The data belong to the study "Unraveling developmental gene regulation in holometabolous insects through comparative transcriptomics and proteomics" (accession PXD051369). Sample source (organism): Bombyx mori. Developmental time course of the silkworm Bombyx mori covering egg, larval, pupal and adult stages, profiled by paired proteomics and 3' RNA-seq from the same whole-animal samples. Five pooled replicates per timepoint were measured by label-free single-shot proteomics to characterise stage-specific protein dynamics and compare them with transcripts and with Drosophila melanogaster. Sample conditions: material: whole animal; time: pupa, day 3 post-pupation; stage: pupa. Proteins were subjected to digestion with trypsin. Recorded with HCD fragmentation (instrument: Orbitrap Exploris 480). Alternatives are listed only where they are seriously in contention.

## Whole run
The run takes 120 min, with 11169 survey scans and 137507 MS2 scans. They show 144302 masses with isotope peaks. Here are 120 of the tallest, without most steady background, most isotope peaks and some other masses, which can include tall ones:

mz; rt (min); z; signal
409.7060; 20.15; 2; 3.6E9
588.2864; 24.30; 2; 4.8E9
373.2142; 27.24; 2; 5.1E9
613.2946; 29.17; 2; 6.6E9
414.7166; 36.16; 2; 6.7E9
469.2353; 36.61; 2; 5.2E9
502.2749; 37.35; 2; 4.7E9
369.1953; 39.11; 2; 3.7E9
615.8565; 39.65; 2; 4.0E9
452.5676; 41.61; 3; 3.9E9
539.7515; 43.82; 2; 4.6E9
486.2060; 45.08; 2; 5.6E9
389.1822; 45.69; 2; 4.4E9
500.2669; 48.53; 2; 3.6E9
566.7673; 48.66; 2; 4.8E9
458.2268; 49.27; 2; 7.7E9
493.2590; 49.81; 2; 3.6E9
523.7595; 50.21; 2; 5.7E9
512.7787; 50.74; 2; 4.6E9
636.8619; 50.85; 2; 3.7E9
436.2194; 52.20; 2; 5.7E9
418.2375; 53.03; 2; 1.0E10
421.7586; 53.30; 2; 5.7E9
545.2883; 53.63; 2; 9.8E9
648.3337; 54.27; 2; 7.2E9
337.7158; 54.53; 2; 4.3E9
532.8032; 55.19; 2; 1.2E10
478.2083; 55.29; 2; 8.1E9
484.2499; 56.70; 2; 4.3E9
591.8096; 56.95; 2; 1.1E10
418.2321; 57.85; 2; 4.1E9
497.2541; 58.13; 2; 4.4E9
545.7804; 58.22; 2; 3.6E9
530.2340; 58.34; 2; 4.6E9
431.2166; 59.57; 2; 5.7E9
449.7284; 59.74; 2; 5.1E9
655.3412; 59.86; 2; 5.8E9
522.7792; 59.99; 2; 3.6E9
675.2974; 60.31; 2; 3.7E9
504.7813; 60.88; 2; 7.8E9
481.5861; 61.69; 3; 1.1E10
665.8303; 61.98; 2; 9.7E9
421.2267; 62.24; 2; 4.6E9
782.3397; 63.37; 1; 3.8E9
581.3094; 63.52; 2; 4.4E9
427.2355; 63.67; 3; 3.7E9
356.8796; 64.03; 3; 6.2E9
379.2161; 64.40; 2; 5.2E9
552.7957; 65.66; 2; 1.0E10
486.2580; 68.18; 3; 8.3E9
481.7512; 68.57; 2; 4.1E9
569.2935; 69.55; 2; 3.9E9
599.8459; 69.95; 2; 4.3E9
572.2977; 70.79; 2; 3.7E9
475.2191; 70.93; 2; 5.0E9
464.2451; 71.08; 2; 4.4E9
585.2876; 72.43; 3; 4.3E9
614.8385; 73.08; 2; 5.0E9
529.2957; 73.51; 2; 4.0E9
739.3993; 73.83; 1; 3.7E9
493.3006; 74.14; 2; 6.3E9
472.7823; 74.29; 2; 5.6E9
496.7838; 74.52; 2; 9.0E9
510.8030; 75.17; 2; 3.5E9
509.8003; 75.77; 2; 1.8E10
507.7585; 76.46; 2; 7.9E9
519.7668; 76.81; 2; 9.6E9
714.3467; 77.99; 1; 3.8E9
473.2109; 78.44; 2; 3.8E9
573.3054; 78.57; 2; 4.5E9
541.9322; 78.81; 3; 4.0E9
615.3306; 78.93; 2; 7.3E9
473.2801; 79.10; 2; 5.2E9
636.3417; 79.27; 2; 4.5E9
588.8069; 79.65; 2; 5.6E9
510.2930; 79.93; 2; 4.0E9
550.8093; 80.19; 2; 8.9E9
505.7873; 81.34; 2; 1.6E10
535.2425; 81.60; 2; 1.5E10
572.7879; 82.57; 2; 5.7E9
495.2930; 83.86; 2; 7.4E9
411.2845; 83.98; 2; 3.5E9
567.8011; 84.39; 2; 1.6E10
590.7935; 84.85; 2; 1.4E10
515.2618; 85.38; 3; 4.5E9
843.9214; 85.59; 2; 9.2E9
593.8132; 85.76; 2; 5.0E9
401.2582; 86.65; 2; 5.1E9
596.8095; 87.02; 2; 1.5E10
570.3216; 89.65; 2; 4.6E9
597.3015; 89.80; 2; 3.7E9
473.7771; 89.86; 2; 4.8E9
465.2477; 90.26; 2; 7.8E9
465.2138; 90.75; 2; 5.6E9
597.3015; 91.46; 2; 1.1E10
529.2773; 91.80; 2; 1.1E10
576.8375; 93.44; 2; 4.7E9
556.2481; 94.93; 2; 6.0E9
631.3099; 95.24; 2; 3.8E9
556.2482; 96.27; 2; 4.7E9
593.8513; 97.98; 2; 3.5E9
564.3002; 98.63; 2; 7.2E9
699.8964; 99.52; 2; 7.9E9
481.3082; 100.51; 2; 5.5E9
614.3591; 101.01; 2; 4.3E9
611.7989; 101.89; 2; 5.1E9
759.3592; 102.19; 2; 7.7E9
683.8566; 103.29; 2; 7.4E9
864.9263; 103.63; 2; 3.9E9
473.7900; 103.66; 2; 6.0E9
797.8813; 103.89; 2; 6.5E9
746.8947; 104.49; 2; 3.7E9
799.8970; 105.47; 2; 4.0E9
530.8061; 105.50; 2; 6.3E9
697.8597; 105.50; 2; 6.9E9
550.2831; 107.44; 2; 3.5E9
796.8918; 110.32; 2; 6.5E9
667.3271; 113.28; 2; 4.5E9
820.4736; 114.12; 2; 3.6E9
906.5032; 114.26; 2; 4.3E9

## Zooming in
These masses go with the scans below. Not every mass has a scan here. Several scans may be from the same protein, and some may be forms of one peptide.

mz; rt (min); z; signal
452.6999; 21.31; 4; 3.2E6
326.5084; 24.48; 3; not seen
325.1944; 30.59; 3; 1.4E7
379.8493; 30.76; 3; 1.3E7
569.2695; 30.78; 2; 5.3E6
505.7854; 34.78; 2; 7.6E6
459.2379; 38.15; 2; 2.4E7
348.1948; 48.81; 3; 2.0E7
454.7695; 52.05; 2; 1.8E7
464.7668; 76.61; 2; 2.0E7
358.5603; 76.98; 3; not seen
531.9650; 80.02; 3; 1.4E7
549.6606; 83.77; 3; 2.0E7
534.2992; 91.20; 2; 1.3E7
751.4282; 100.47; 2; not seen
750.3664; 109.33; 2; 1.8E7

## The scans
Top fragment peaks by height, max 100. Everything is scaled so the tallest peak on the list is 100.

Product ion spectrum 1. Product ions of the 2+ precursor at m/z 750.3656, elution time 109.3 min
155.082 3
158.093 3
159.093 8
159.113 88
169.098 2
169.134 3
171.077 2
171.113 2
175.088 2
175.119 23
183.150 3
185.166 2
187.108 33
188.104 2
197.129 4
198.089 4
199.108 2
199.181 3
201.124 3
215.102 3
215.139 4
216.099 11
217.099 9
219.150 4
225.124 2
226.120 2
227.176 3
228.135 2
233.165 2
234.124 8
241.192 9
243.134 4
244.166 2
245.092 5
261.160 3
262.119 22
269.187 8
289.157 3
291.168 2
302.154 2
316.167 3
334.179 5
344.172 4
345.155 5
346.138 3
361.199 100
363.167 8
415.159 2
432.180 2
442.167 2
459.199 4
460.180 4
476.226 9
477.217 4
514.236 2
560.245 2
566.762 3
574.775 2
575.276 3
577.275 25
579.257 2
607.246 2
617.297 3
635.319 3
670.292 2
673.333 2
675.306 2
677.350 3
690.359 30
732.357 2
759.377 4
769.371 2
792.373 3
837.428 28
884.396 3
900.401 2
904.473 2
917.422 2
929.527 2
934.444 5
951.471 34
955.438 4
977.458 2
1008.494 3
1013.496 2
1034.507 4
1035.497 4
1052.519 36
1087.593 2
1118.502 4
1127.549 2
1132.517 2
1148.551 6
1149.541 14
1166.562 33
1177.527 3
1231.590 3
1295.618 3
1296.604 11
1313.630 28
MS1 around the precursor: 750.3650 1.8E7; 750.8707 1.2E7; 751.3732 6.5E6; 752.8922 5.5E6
What it could be:
1. SVFNTNFLTDWR, probability 99%
Source protein: DNA topoisomerase I (A0A8R2RAT2)
Peak annotations: 175.119 is y1 | 361.199 is y2 | 476.226 is y3 | 577.275 is y4 | 690.359 is y5 | 837.428 is y6 | 951.471 is y7 | 1052.519 is y8 | 1166.562 is y9 | 1313.630 is y10 | 187.108 is b2 | 334.179 is b3 | 158.093 is y1-NH3 | 344.172 is y2-NH3 | 459.199 is y3-NH3 | 560.245 is y4-NH3 | 673.333 is y5-NH3 | 934.444 is y7-NH3 | 1034.507 is y8-H2O | 1035.497 is y8-NH3 | 1148.551 is y9-H2O | 1149.541 is y9-NH3 | 574.775 is y9-H2O++ | 575.276 is y9-NH3++ | 1295.618 is y10-H2O | 1296.604 is y10-NH3 | 169.098 is b2-H2O | 316.167 is b3-H2O | 792.373 is b7-H2O | 159.113 is a2 | 188.104 is internal-NT-CO | 197.129 is internal-LT-H2O | 198.089 is internal-NT-H2O | 215.139 is internal-LT | 216.099 is internal-NT | 233.165 is internal-FL-CO | 234.124 is internal-FN-CO | 261.160 is internal-FL | 262.119 is internal-FN | 345.155 is internal-FNT-H2O | 363.167 is internal-FNT | 159.093 is immonium W

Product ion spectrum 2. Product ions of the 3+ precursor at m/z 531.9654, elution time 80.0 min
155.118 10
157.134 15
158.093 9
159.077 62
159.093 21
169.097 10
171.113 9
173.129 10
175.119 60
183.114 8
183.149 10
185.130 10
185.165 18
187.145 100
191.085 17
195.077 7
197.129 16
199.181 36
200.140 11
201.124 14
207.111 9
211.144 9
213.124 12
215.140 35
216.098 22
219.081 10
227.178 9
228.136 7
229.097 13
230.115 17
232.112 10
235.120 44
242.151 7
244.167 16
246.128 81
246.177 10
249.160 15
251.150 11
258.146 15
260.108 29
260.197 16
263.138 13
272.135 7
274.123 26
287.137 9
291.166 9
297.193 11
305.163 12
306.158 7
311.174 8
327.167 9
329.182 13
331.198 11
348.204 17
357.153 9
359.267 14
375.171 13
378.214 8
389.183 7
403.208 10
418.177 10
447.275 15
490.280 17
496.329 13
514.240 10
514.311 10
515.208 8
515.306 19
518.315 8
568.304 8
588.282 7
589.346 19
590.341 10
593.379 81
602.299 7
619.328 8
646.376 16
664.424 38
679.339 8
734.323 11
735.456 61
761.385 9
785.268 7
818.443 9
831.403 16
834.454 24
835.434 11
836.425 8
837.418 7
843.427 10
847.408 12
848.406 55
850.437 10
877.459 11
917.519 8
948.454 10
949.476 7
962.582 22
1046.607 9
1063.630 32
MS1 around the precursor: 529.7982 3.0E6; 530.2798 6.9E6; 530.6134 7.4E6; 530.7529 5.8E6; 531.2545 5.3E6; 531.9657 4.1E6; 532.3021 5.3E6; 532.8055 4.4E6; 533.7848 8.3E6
What it could be:
1. SAVC[Carbamidomethyl]ITNLAAPHLVK, probability 99%
Source protein: Uncharacterized protein (101742703, A0A8R2AKP9)
Peak annotations: 359.267 is y3 | 496.329 is y4 | 593.379 is y5 | 297.193 is y5++ | 735.456 is y7 | 962.582 is y9 | 1063.630 is y10 | 159.077 is b2 | 258.146 is b3 | 418.177 is b4 | 1046.607 is y10-NH3 | 306.158 is internal-APH | 311.174 is internal-ITN-H2O | 329.182 is internal-ITN | 348.204 is internal-PHL | 375.171 is internal-C[Carbamidomethyl]IT | 447.275 is internal-PHLV

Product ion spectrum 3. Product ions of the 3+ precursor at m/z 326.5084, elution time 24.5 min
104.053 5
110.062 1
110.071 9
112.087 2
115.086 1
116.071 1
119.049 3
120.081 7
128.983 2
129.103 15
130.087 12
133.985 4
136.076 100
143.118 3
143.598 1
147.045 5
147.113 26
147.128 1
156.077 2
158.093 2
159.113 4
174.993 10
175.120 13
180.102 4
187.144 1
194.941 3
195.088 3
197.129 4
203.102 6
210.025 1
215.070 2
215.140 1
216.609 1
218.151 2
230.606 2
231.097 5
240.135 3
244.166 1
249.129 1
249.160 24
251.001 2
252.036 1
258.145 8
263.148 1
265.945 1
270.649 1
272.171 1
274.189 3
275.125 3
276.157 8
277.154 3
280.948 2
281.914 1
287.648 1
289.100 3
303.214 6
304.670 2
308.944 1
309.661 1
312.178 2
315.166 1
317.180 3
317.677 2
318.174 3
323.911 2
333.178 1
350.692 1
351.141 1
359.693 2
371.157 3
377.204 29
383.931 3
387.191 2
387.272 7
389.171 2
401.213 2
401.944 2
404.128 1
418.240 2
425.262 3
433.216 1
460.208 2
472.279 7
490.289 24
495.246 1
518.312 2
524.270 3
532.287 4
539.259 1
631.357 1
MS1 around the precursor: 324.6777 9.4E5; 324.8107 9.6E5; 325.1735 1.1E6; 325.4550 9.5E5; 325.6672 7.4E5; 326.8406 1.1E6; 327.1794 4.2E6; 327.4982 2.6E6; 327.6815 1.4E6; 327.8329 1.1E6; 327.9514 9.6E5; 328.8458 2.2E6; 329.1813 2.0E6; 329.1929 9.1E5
What it could be:
1. HHNAMLVR, probability 90%
Source protein: Tubulin-specific chaperone D (A0A8R2QY40)
Peak annotations: 175.120 is y1 | 274.189 is y2 | 387.272 is y3 | 518.312 is y4 | 275.125 is b2 | 389.171 is b3 | 195.088 is b3++ | 460.208 is b4 | 230.606 is b4++ | 158.093 is y1-NH3 | 371.157 is b3-H2O | 104.053 is immonium M | 110.071 is immonium H | 112.087 is immonium R-NH3

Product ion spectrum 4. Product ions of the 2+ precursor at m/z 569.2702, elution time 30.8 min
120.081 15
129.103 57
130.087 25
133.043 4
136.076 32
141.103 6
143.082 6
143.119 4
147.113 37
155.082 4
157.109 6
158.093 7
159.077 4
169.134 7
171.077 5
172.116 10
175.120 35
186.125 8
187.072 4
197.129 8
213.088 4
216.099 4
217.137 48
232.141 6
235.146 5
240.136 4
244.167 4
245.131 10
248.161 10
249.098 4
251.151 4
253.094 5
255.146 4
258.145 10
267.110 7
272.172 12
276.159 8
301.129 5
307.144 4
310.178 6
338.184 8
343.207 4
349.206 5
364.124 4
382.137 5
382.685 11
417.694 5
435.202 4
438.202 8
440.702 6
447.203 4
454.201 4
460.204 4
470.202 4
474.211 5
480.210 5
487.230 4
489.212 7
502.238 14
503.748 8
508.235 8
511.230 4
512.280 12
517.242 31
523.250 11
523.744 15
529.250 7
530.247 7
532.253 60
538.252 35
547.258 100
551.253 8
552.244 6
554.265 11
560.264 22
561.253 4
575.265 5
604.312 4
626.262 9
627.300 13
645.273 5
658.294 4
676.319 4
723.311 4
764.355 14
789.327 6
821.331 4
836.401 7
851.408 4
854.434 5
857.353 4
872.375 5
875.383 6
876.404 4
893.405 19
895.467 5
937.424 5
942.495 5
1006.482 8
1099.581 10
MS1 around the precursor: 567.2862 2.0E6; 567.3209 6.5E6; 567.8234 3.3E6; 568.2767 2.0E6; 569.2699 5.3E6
What it could be:
1. MLEHDYTTK, probability 90%
Source protein: DNA topoisomerase I (A0A8R2RAT2)
Peak annotations: 147.113 is y1 | 248.161 is y2 | 349.206 is y3 | 512.280 is y4 | 627.300 is y5 | 764.355 is y6 | 382.685 is y6++ | 893.405 is y7 | 447.203 is y7++ | 1006.482 is y8 | 503.748 is y8++ | 245.131 is b2 | 511.230 is b4 | 626.262 is b5 | 789.327 is b6 | 129.103 is y1-H2O | 130.087 is y1-NH3 | 875.383 is y7-H2O | 438.202 is y7-H2O++ | 872.375 is b7-H2O | 217.137 is a2 | 560.264 is precursor-H2O++ | 364.124 is internal-EHD-H2O | 382.137 is internal-EHD | 136.076 is immonium Y

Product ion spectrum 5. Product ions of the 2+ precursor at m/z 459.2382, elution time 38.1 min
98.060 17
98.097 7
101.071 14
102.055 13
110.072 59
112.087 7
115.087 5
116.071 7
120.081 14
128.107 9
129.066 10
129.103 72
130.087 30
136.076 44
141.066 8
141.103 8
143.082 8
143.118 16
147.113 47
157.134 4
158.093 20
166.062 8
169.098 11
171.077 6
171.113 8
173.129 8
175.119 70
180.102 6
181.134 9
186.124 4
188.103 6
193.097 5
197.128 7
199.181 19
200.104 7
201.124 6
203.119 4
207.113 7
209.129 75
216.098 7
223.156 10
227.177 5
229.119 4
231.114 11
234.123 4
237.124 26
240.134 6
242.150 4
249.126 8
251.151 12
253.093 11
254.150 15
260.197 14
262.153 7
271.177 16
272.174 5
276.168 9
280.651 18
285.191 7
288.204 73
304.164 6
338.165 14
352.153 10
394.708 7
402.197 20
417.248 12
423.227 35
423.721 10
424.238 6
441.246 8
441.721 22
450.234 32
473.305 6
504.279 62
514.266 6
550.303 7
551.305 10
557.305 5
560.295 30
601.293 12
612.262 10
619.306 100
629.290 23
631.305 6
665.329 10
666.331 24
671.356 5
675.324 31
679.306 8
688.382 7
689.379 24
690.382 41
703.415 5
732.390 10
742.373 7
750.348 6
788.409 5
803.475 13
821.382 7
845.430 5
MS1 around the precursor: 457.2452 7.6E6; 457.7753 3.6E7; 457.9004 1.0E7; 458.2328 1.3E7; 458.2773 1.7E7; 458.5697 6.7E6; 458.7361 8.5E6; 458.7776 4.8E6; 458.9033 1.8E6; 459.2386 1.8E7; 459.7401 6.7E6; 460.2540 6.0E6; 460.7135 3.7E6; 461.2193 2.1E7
What it could be:
1. AGLDHFTR isolated at M+1, probability 99%
Source protein: Uncharacterized protein (101742703, A0A8R2AKP9)
Peak annotations: 175.119 is y1 | 276.168 is y2 | 560.295 is y4 | 280.651 is y4++ | 675.324 is y5 | 338.165 is y5++ | 788.409 is y6 | 394.708 is y6++ | 845.430 is y7 | 129.066 is b2 | 242.150 is b3 | 158.093 is y1-NH3 | 101.071 is a2 | 110.072 is immonium H | 112.087 is immonium R-NH3 | 120.081 is immonium F

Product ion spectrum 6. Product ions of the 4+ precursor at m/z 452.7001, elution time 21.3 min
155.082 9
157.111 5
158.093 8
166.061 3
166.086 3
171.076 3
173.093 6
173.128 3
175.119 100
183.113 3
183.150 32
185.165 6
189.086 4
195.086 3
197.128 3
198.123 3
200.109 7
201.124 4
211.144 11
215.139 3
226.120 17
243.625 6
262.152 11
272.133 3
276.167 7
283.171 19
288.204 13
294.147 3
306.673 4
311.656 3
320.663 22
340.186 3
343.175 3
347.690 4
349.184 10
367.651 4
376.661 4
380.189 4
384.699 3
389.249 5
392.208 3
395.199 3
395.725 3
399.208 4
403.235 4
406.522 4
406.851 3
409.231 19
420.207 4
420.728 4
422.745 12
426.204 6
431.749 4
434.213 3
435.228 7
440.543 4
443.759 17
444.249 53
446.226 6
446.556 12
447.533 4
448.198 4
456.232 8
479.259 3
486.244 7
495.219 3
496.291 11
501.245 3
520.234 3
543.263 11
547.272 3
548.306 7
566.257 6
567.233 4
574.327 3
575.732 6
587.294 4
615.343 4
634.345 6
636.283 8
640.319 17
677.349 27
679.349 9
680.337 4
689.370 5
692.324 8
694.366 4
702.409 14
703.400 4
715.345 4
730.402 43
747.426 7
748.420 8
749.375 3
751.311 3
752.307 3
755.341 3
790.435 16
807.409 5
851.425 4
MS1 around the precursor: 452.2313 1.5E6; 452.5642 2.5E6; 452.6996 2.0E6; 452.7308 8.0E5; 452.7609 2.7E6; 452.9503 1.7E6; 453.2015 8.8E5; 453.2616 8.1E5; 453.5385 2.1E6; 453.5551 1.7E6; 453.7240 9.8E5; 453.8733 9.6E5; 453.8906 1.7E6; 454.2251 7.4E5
What it could be:
1. EASEHTNHFDPSGHSR, probability 99%
Source protein: Nuclear protein 1 (A0A8R2LXA7)
Peak annotations: 175.119 is y1 | 262.152 is y2 | 399.208 is y3 | 200.109 is y3++ | 456.232 is y4 | 543.263 is y5 | 272.133 is y5++ | 640.319 is y6 | 320.663 is y6++ | 755.341 is y7 | 520.234 is y9++ | 157.111 is y1-H2O | 158.093 is y1-NH3 | 311.656 is y6-H2O++ | 751.311 is b7-H2O | 575.732 is b10-H2O++ | 173.093 is a2 | 448.198 is precursor-H2O++++

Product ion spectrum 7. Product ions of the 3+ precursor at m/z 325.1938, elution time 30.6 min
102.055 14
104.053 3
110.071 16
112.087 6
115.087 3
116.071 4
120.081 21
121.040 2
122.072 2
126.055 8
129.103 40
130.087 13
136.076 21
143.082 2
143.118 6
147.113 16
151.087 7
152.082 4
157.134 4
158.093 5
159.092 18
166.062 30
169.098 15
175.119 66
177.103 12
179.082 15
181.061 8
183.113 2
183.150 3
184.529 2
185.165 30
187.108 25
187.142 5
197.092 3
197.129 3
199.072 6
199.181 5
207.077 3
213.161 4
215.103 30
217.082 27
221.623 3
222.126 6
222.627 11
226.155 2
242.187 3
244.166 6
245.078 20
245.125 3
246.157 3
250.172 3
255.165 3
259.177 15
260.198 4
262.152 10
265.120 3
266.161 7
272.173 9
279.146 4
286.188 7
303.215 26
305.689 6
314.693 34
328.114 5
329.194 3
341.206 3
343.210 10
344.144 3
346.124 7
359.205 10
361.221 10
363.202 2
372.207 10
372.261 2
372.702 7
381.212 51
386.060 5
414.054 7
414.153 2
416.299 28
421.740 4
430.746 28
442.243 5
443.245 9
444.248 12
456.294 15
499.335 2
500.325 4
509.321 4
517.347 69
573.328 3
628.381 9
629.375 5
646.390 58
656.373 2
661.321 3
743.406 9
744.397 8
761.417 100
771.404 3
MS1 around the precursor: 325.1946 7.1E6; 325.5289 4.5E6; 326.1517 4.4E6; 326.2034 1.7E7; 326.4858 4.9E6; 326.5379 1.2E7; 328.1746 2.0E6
What it could be:
1. IVDETIKR, probability 99%
Source protein: Uncharacterized protein (101742703, A0A8R2AKP9)
Peak annotations: 175.119 is y1 | 303.215 is y2 | 416.299 is y3 | 517.347 is y4 | 259.177 is y4++ | 646.390 is y5 | 761.417 is y6 | 381.212 is y6++ | 430.746 is y7++ | 213.161 is b2 | 158.093 is y1-NH3 | 286.188 is y2-NH3 | 499.335 is y4-H2O | 500.325 is y4-NH3 | 250.172 is y4-H2O++ | 628.381 is y5-H2O | 314.693 is y5-H2O++ | 743.406 is y6-H2O | 744.397 is y6-NH3 | 372.207 is y6-H2O++ | 372.702 is y6-NH3++ | 421.740 is y7-H2O++ | 185.165 is a2 | 187.108 is internal-VD-CO | 215.103 is internal-VD | 217.082 is internal-DE-CO | 242.187 is internal-IK | 245.078 is internal-DE | 328.114 is internal-DET-H2O | 344.144 is internal-VDE | 346.124 is internal-DET | 102.055 is immonium E | 112.087 is immonium R-NH3

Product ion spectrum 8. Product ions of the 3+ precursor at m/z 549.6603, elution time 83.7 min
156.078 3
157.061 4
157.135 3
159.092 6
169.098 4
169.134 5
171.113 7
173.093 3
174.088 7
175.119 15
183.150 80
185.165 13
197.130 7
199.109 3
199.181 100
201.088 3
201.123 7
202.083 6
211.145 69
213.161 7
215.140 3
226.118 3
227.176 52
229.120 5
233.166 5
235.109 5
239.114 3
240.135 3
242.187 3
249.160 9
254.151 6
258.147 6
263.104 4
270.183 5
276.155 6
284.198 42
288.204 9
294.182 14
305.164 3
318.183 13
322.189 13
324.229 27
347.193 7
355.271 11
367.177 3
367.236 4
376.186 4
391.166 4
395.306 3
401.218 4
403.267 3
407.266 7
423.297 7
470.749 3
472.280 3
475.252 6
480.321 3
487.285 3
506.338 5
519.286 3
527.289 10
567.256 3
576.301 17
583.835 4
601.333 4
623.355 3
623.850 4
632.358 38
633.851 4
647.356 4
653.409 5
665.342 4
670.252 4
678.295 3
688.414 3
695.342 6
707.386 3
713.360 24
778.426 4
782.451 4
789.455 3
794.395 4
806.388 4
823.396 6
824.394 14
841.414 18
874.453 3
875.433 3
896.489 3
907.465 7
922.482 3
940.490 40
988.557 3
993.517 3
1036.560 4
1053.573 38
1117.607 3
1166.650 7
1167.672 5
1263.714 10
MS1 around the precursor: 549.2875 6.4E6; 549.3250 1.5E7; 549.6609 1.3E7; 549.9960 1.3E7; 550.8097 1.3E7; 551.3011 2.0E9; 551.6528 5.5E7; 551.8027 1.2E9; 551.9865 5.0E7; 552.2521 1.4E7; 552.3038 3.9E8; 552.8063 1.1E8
What it could be:
1. LLGVPIIVQHTQAEK isolated at M+1, probability 90%
Peak annotations: 276.155 is y2 | 347.193 is y3 | 475.252 is y4 | 576.301 is y5 | 713.360 is y6 | 841.414 is y7 | 940.490 is y8 | 470.749 is y8++ | 1053.573 is y9 | 527.289 is y9++ | 1166.650 is y10 | 583.835 is y10++ | 1263.714 is y11 | 632.358 is y11++ | 227.176 is b2 | 284.198 is b3 | 480.321 is b5 | 258.147 is y2-H2O | 229.120 is y4-H2O++ | 695.342 is y6-H2O | 823.396 is y7-H2O | 824.394 is y7-NH3 | 922.482 is y8-H2O | 1036.560 is y9-NH3 | 623.355 is y11-H2O++ | 623.850 is y11-NH3++ | 199.181 is a2 | 169.134 is internal-VP-CO | 171.113 is internal-LG | 173.093 is internal-AE-CO | 183.150 is internal-PI-CO | 185.165 is internal-IV-CO | 197.130 is internal-VP | 201.088 is internal-AE | 211.145 is internal-PI | 213.161 is internal-IV | 239.114 is internal-HT | 254.151 is internal-GVP | 270.183 is internal-LGV | 324.229 is internal-PII | 367.236 is internal-LGVP | 423.297 is internal-VPII | 688.414 is internal-PIIVQH
Another precursor seems to contribute: NSNEFVIFK [z=2] - 202.083 is b2 | 294.182 is y2 | 407.266 is y3 | 506.338 is y4 | 782.451 is y6 | 896.489 is y7

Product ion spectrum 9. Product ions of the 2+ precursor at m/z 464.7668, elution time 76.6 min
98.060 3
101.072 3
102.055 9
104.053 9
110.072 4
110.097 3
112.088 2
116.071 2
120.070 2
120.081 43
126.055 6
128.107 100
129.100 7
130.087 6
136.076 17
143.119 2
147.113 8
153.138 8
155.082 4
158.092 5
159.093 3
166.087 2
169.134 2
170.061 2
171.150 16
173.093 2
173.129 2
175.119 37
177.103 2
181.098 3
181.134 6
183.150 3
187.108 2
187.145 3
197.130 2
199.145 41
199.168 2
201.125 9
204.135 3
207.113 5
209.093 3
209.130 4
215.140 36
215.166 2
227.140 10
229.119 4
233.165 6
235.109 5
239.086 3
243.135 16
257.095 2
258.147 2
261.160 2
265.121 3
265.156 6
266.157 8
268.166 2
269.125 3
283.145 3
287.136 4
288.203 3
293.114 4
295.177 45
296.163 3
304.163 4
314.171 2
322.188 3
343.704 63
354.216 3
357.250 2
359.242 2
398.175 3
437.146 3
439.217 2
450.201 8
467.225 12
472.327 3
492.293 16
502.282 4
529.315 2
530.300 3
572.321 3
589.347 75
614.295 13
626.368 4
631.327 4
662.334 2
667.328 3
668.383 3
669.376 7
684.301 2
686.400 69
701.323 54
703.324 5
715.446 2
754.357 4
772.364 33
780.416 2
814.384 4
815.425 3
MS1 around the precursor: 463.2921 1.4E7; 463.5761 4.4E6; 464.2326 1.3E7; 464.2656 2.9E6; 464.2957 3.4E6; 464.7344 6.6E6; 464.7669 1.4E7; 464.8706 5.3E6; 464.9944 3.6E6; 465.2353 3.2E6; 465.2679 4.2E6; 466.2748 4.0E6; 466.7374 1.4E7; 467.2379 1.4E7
What it could be:
1. IEPPGLFR, probability 90%
Source protein: DNA topoisomerase I (A0A8R2RAT2)
Peak annotations: 175.119 is y1 | 322.188 is y2 | 492.293 is y4 | 589.347 is y5 | 295.177 is y5++ | 686.400 is y6 | 343.704 is y6++ | 243.135 is b2 | 158.092 is y1-NH3 | 572.321 is y5-NH3 | 669.376 is y6-NH3 | 215.140 is a2 | 155.082 is internal-PG | 233.165 is internal-LF-CO | 261.160 is internal-LF | 268.166 is internal-PGL | 102.055 is immonium E | 112.088 is immonium R-NH3 | 120.081 is immonium F

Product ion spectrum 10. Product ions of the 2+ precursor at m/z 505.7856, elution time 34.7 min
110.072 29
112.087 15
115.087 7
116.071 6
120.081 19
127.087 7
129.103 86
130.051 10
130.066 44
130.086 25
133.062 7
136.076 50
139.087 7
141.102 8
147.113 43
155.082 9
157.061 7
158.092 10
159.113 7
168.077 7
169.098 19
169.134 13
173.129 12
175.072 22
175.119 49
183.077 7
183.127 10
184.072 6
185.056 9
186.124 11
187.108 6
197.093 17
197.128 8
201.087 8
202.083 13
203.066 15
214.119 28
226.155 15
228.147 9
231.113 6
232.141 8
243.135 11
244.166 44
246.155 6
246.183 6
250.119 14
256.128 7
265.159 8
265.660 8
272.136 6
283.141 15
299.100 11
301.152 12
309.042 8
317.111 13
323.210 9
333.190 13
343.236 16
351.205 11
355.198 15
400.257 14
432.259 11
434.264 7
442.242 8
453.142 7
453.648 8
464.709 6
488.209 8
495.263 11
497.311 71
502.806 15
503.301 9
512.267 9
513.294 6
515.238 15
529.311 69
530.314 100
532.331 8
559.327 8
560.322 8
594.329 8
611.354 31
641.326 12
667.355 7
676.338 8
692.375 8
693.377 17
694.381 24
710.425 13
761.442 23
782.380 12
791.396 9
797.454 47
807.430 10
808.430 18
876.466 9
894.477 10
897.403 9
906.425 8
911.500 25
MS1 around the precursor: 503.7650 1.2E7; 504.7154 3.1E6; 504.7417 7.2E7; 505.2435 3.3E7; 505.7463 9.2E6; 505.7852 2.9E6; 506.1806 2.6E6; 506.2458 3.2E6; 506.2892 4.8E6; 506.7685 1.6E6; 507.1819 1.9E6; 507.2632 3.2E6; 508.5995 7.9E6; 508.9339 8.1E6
What it could be:
1. VNSVNPGPVK, probability 99%
Source protein: Uncharacterized protein (101742703, A0A8R2AKP9)
Peak annotations: 147.113 is y1 | 246.183 is y2 | 343.236 is y3 | 400.257 is y4 | 497.311 is y5 | 611.354 is y6 | 710.425 is y7 | 797.454 is y8 | 911.500 is y9 | 214.119 is b2 | 301.152 is b3 | 129.103 is y1-H2O | 130.086 is y1-NH3 | 594.329 is y6-NH3 | 894.477 is y9-NH3 | 197.093 is b2-NH3 | 283.141 is b3-H2O | 186.124 is a2 | 351.205 is internal-PGPV
Another precursor seems to contribute: DSNYPVGTR [z=2] - 175.119 is y1 | 203.066 is b2 | 317.111 is b3 | 333.190 is y3 | 432.259 is y4 | 529.311 is y5 | 692.375 is y6

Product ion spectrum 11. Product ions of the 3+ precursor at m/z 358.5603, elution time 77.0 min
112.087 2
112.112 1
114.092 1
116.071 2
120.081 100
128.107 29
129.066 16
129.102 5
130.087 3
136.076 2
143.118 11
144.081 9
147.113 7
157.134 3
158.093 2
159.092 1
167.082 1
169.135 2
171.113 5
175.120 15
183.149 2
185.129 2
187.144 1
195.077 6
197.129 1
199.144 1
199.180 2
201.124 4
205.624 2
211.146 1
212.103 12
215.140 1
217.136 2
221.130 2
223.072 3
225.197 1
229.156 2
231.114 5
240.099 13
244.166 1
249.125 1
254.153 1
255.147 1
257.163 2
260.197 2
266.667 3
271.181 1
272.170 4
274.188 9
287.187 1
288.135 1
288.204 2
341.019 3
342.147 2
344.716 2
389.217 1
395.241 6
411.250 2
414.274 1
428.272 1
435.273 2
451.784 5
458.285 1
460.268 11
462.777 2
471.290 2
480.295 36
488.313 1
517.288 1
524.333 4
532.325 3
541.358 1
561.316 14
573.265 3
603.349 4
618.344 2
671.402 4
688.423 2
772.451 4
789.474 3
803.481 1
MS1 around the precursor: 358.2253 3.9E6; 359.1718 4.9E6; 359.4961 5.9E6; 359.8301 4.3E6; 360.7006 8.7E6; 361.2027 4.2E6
What it could be:
1. IGLTFLRPR isolated at M+1, probability 99%
Source protein: Tubulin-specific chaperone D (A0A8R2QY40)
Peak annotations: 175.120 is y1 | 272.170 is y2 | 428.272 is y3 | 541.358 is y4 | 271.181 is y4++ | 688.423 is y5 | 344.716 is y5++ | 789.474 is y6 | 395.241 is y6++ | 451.784 is y7++ | 480.295 is y8++ | 171.113 is b2 | 158.093 is y1-NH3 | 255.147 is y2-NH3 | 411.250 is y3-NH3 | 524.333 is y4-NH3 | 671.402 is y5-NH3 | 772.451 is y6-NH3 | 471.290 is y8-H2O++ | 143.118 is a2 | 187.144 is internal-LT-CO | 197.129 is internal-LT-H2O | 215.140 is internal-LT | 221.130 is internal-TF-CO | 231.114 is internal-TF-H2O | 249.125 is internal-TF | 112.087 is immonium R-NH3 | 120.081 is immonium F

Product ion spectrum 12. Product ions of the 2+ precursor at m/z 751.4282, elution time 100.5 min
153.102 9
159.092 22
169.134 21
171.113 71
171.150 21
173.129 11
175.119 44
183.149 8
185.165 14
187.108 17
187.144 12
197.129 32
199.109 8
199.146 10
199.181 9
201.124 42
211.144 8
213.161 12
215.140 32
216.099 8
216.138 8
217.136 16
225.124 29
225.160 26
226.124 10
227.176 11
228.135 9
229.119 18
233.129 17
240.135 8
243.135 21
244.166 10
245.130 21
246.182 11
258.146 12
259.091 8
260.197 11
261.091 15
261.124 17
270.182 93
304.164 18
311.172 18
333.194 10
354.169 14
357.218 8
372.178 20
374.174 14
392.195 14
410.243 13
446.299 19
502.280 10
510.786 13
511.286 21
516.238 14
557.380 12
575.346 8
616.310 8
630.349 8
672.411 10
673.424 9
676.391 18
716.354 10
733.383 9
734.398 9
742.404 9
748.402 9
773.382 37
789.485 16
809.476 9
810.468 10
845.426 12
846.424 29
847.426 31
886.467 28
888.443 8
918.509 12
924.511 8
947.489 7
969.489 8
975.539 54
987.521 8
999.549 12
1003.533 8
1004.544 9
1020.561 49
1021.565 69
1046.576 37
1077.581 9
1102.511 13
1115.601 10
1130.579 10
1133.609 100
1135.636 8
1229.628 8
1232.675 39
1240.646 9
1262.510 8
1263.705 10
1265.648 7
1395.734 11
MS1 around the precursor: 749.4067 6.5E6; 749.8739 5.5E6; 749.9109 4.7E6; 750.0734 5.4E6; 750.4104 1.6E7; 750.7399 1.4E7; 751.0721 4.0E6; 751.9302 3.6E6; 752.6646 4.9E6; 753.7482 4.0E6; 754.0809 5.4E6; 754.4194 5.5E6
What it could be:
1. GLVVSAGELTESLVK, probability 99%
Source protein: Tubulin-specific chaperone D (A0A8R2QY40)
Peak annotations: 246.182 is y2 | 446.299 is y4 | 575.346 is y5 | 676.391 is y6 | 918.509 is y8 | 975.539 is y9 | 1046.576 is y10 | 1133.609 is y11 | 1232.675 is y12 | 171.113 is b2 | 270.182 is b3 | 1115.601 is y11-H2O | 153.102 is b2-H2O | 216.099 is internal-SAG | 240.135 is internal-VSA-H2O | 258.146 is internal-VSA

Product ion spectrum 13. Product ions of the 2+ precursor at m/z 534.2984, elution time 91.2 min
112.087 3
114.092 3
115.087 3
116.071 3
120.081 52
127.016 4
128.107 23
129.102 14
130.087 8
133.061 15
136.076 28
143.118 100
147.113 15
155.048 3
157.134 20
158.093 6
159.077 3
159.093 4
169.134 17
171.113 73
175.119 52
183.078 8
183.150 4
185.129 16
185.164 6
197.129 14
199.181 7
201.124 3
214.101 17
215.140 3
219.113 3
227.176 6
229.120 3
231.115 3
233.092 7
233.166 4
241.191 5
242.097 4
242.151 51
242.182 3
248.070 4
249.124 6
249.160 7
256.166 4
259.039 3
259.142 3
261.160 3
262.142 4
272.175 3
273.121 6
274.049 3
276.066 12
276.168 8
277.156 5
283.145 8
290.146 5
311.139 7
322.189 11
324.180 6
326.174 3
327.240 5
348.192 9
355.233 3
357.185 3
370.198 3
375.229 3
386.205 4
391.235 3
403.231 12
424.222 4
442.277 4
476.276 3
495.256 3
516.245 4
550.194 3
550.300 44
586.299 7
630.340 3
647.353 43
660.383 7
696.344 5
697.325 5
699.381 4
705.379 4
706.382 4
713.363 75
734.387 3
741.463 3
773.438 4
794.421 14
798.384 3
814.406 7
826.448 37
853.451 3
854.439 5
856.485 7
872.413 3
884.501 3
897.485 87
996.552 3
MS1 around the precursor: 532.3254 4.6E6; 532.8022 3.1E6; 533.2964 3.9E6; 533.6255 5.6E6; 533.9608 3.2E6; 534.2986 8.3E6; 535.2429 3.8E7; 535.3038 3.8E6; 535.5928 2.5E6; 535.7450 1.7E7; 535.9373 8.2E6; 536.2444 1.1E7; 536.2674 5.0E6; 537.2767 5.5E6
What it could be:
1. AVALYFIDR, probability 99%
Source protein: DNA topoisomerase I (A0A8R2RAT2)
Peak annotations: 175.119 is y1 | 290.146 is y2 | 403.231 is y3 | 550.300 is y4 | 713.363 is y5 | 357.185 is y5++ | 826.448 is y6 | 897.485 is y7 | 996.552 is y8 | 171.113 is b2 | 242.151 is b3 | 355.233 is b4 | 158.093 is y1-NH3 | 273.121 is y2-NH3 | 386.205 is y3-NH3 | 647.353 is b6-H2O | 143.118 is a2 | 327.240 is a4 | 157.134 is internal-AL-CO | 185.129 is internal-AL | 201.124 is internal-ID-CO | 229.120 is internal-ID | 233.166 is internal-FI-CO | 249.160 is internal-LY-CO | 261.160 is internal-FI | 277.156 is internal-LY | 283.145 is internal-YF-CO | 311.139 is internal-YF | 348.192 is internal-ALY | 424.222 is internal-LYF | 112.087 is immonium R-NH3 | 120.081 is immonium F | 136.076 is immonium Y

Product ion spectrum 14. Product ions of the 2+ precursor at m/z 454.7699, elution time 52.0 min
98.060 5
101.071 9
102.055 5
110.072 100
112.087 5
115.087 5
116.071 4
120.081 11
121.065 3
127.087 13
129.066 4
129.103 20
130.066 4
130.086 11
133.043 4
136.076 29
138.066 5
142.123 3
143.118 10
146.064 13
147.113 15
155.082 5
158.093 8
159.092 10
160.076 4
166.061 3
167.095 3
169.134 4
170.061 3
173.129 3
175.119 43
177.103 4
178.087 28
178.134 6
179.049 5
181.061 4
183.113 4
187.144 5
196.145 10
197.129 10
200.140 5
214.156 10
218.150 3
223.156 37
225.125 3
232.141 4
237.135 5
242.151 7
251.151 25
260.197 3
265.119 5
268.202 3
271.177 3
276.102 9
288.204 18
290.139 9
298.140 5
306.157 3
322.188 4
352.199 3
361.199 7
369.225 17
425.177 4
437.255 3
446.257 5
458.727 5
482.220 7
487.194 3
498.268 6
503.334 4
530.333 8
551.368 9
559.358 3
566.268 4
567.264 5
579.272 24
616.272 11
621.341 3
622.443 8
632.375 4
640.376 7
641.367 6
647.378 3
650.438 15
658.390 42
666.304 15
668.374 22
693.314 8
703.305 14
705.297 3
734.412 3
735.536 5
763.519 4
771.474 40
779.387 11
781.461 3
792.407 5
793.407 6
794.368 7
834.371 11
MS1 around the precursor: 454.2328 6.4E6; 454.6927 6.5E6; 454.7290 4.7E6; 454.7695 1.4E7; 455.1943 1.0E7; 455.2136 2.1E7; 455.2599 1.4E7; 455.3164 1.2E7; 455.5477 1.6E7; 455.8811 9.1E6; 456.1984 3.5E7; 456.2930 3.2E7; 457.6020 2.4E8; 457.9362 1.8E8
What it could be:
1. HLQLELR, probability 99%
Source protein: Tubulin-specific chaperone D (A0A8R2QY40)
Peak annotations: 175.119 is y1 | 288.204 is y2 | 530.333 is y4 | 658.390 is y5 | 771.474 is y6 | 251.151 is b2 | 621.341 is b5 | 158.093 is y1-NH3 | 271.177 is y2-NH3 | 640.376 is y5-H2O | 641.367 is y5-NH3 | 361.199 is b3-H2O | 223.156 is a2 | 446.257 is precursor-NH3++ | 101.071 is immonium Q | 102.055 is immonium E | 110.072 is immonium H | 112.087 is immonium R-NH3
Another precursor seems to contribute: NM[Oxidation]SVHLSPC[Carbamidomethyl]FR [z=3] - 322.188 is y2 | 482.220 is y3 | 579.272 is y4 | 666.304 is y5 | 779.387 is y6

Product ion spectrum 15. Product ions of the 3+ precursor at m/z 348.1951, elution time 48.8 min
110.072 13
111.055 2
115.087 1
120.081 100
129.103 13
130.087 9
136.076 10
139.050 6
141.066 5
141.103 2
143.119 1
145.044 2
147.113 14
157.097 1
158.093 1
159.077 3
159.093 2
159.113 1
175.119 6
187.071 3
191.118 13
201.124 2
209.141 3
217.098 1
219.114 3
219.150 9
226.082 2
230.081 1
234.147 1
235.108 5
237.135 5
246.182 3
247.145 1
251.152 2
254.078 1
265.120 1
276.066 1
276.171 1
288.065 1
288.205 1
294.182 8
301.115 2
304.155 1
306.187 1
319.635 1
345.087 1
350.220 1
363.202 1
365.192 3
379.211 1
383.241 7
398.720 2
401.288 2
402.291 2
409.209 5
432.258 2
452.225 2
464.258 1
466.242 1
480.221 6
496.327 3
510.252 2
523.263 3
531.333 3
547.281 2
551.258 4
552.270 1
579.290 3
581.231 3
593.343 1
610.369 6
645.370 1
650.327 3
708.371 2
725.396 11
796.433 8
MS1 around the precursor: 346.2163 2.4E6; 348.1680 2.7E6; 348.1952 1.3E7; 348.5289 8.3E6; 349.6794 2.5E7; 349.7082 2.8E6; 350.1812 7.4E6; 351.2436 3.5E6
What it could be:
1. VFADNLHVK, probability 99%
Source protein: Tubulin-specific chaperone D (A0A8R2QY40)
Peak annotations: 147.113 is y1 | 246.182 is y2 | 383.241 is y3 | 496.327 is y4 | 610.369 is y5 | 725.396 is y6 | 363.202 is y6++ | 796.433 is y7 | 398.720 is y7++ | 247.145 is b2 | 129.103 is y1-H2O | 130.087 is y1-NH3 | 593.343 is y5-NH3 | 708.371 is y6-NH3 | 219.150 is a2 | 159.077 is internal-AD-CO | 187.071 is internal-AD | 191.118 is internal-FA-CO | 209.141 is internal-HV-CO | 219.114 is internal-FA | 237.135 is internal-HV | 251.152 is internal-LH | 301.115 is internal-ADN | 350.220 is internal-LHV | 365.192 is internal-NLH | 480.221 is internal-DNLH | 110.072 is immonium H | 120.081 is immonium F

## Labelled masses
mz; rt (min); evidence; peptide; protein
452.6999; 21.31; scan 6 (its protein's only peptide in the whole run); EASEHTNHFDPSGHSR; Nuclear protein 1 (A0A8R2LXA7) (rests on one peptide)
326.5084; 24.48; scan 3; HHNAMLVR; Tubulin-specific chaperone D (A0A8R2QY40)
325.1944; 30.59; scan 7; IVDETIKR; Uncharacterized protein (A0A8R2AKP9)
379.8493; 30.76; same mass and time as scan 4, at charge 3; MLEHDYTTK; DNA topoisomerase I (A0A8R2RAT2)
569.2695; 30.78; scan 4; MLEHDYTTK; DNA topoisomerase I (A0A8R2RAT2)
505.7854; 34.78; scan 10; VNSVNPGPVK; Uncharacterized protein (A0A8R2AKP9)
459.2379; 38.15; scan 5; AGLDHFTR isolated at M+1; Uncharacterized protein (A0A8R2AKP9)
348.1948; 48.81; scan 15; VFADNLHVK; Tubulin-specific chaperone D (A0A8R2QY40)
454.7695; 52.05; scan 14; HLQLELR; Tubulin-specific chaperone D (A0A8R2QY40)
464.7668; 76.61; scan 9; IEPPGLFR; DNA topoisomerase I (A0A8R2RAT2)
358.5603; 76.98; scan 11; IGLTFLRPR isolated at M+1; Tubulin-specific chaperone D (A0A8R2QY40)
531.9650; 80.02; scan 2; SAVC[Carbamidomethyl]ITNLAAPHLVK; Uncharacterized protein (A0A8R2AKP9)
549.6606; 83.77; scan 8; LLGVPIIVQHTQAEK isolated at M+1; -
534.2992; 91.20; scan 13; AVALYFIDR; DNA topoisomerase I (A0A8R2RAT2)
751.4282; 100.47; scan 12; GLVVSAGELTESLVK; Tubulin-specific chaperone D (A0A8R2QY40)
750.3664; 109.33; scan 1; SVFNTNFLTDWR; DNA topoisomerase I (A0A8R2RAT2)

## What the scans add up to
- Scans 1, 4, 9 and 13: 4 peptides of DNA topoisomerase I (A0A8R2RAT2). These scans cover residues 439-459, 531-538 and 652-660 of its 939 residues.
- Scans 2, 5, 7 and 10: 4 peptides of Uncharacterized protein (101742703, A0A8R2AKP9). These scans cover residues 72-79, 117-131, 160-167 and 180-189 of its 260 residues.
- Scans 3, 11, 12, 14 and 15: 5 peptides of Tubulin-specific chaperone D (A0A8R2QY40). These scans cover residues 281-288, 298-306, 995-1009, 1039-1047 and 1084-1090 of its 1200 residues.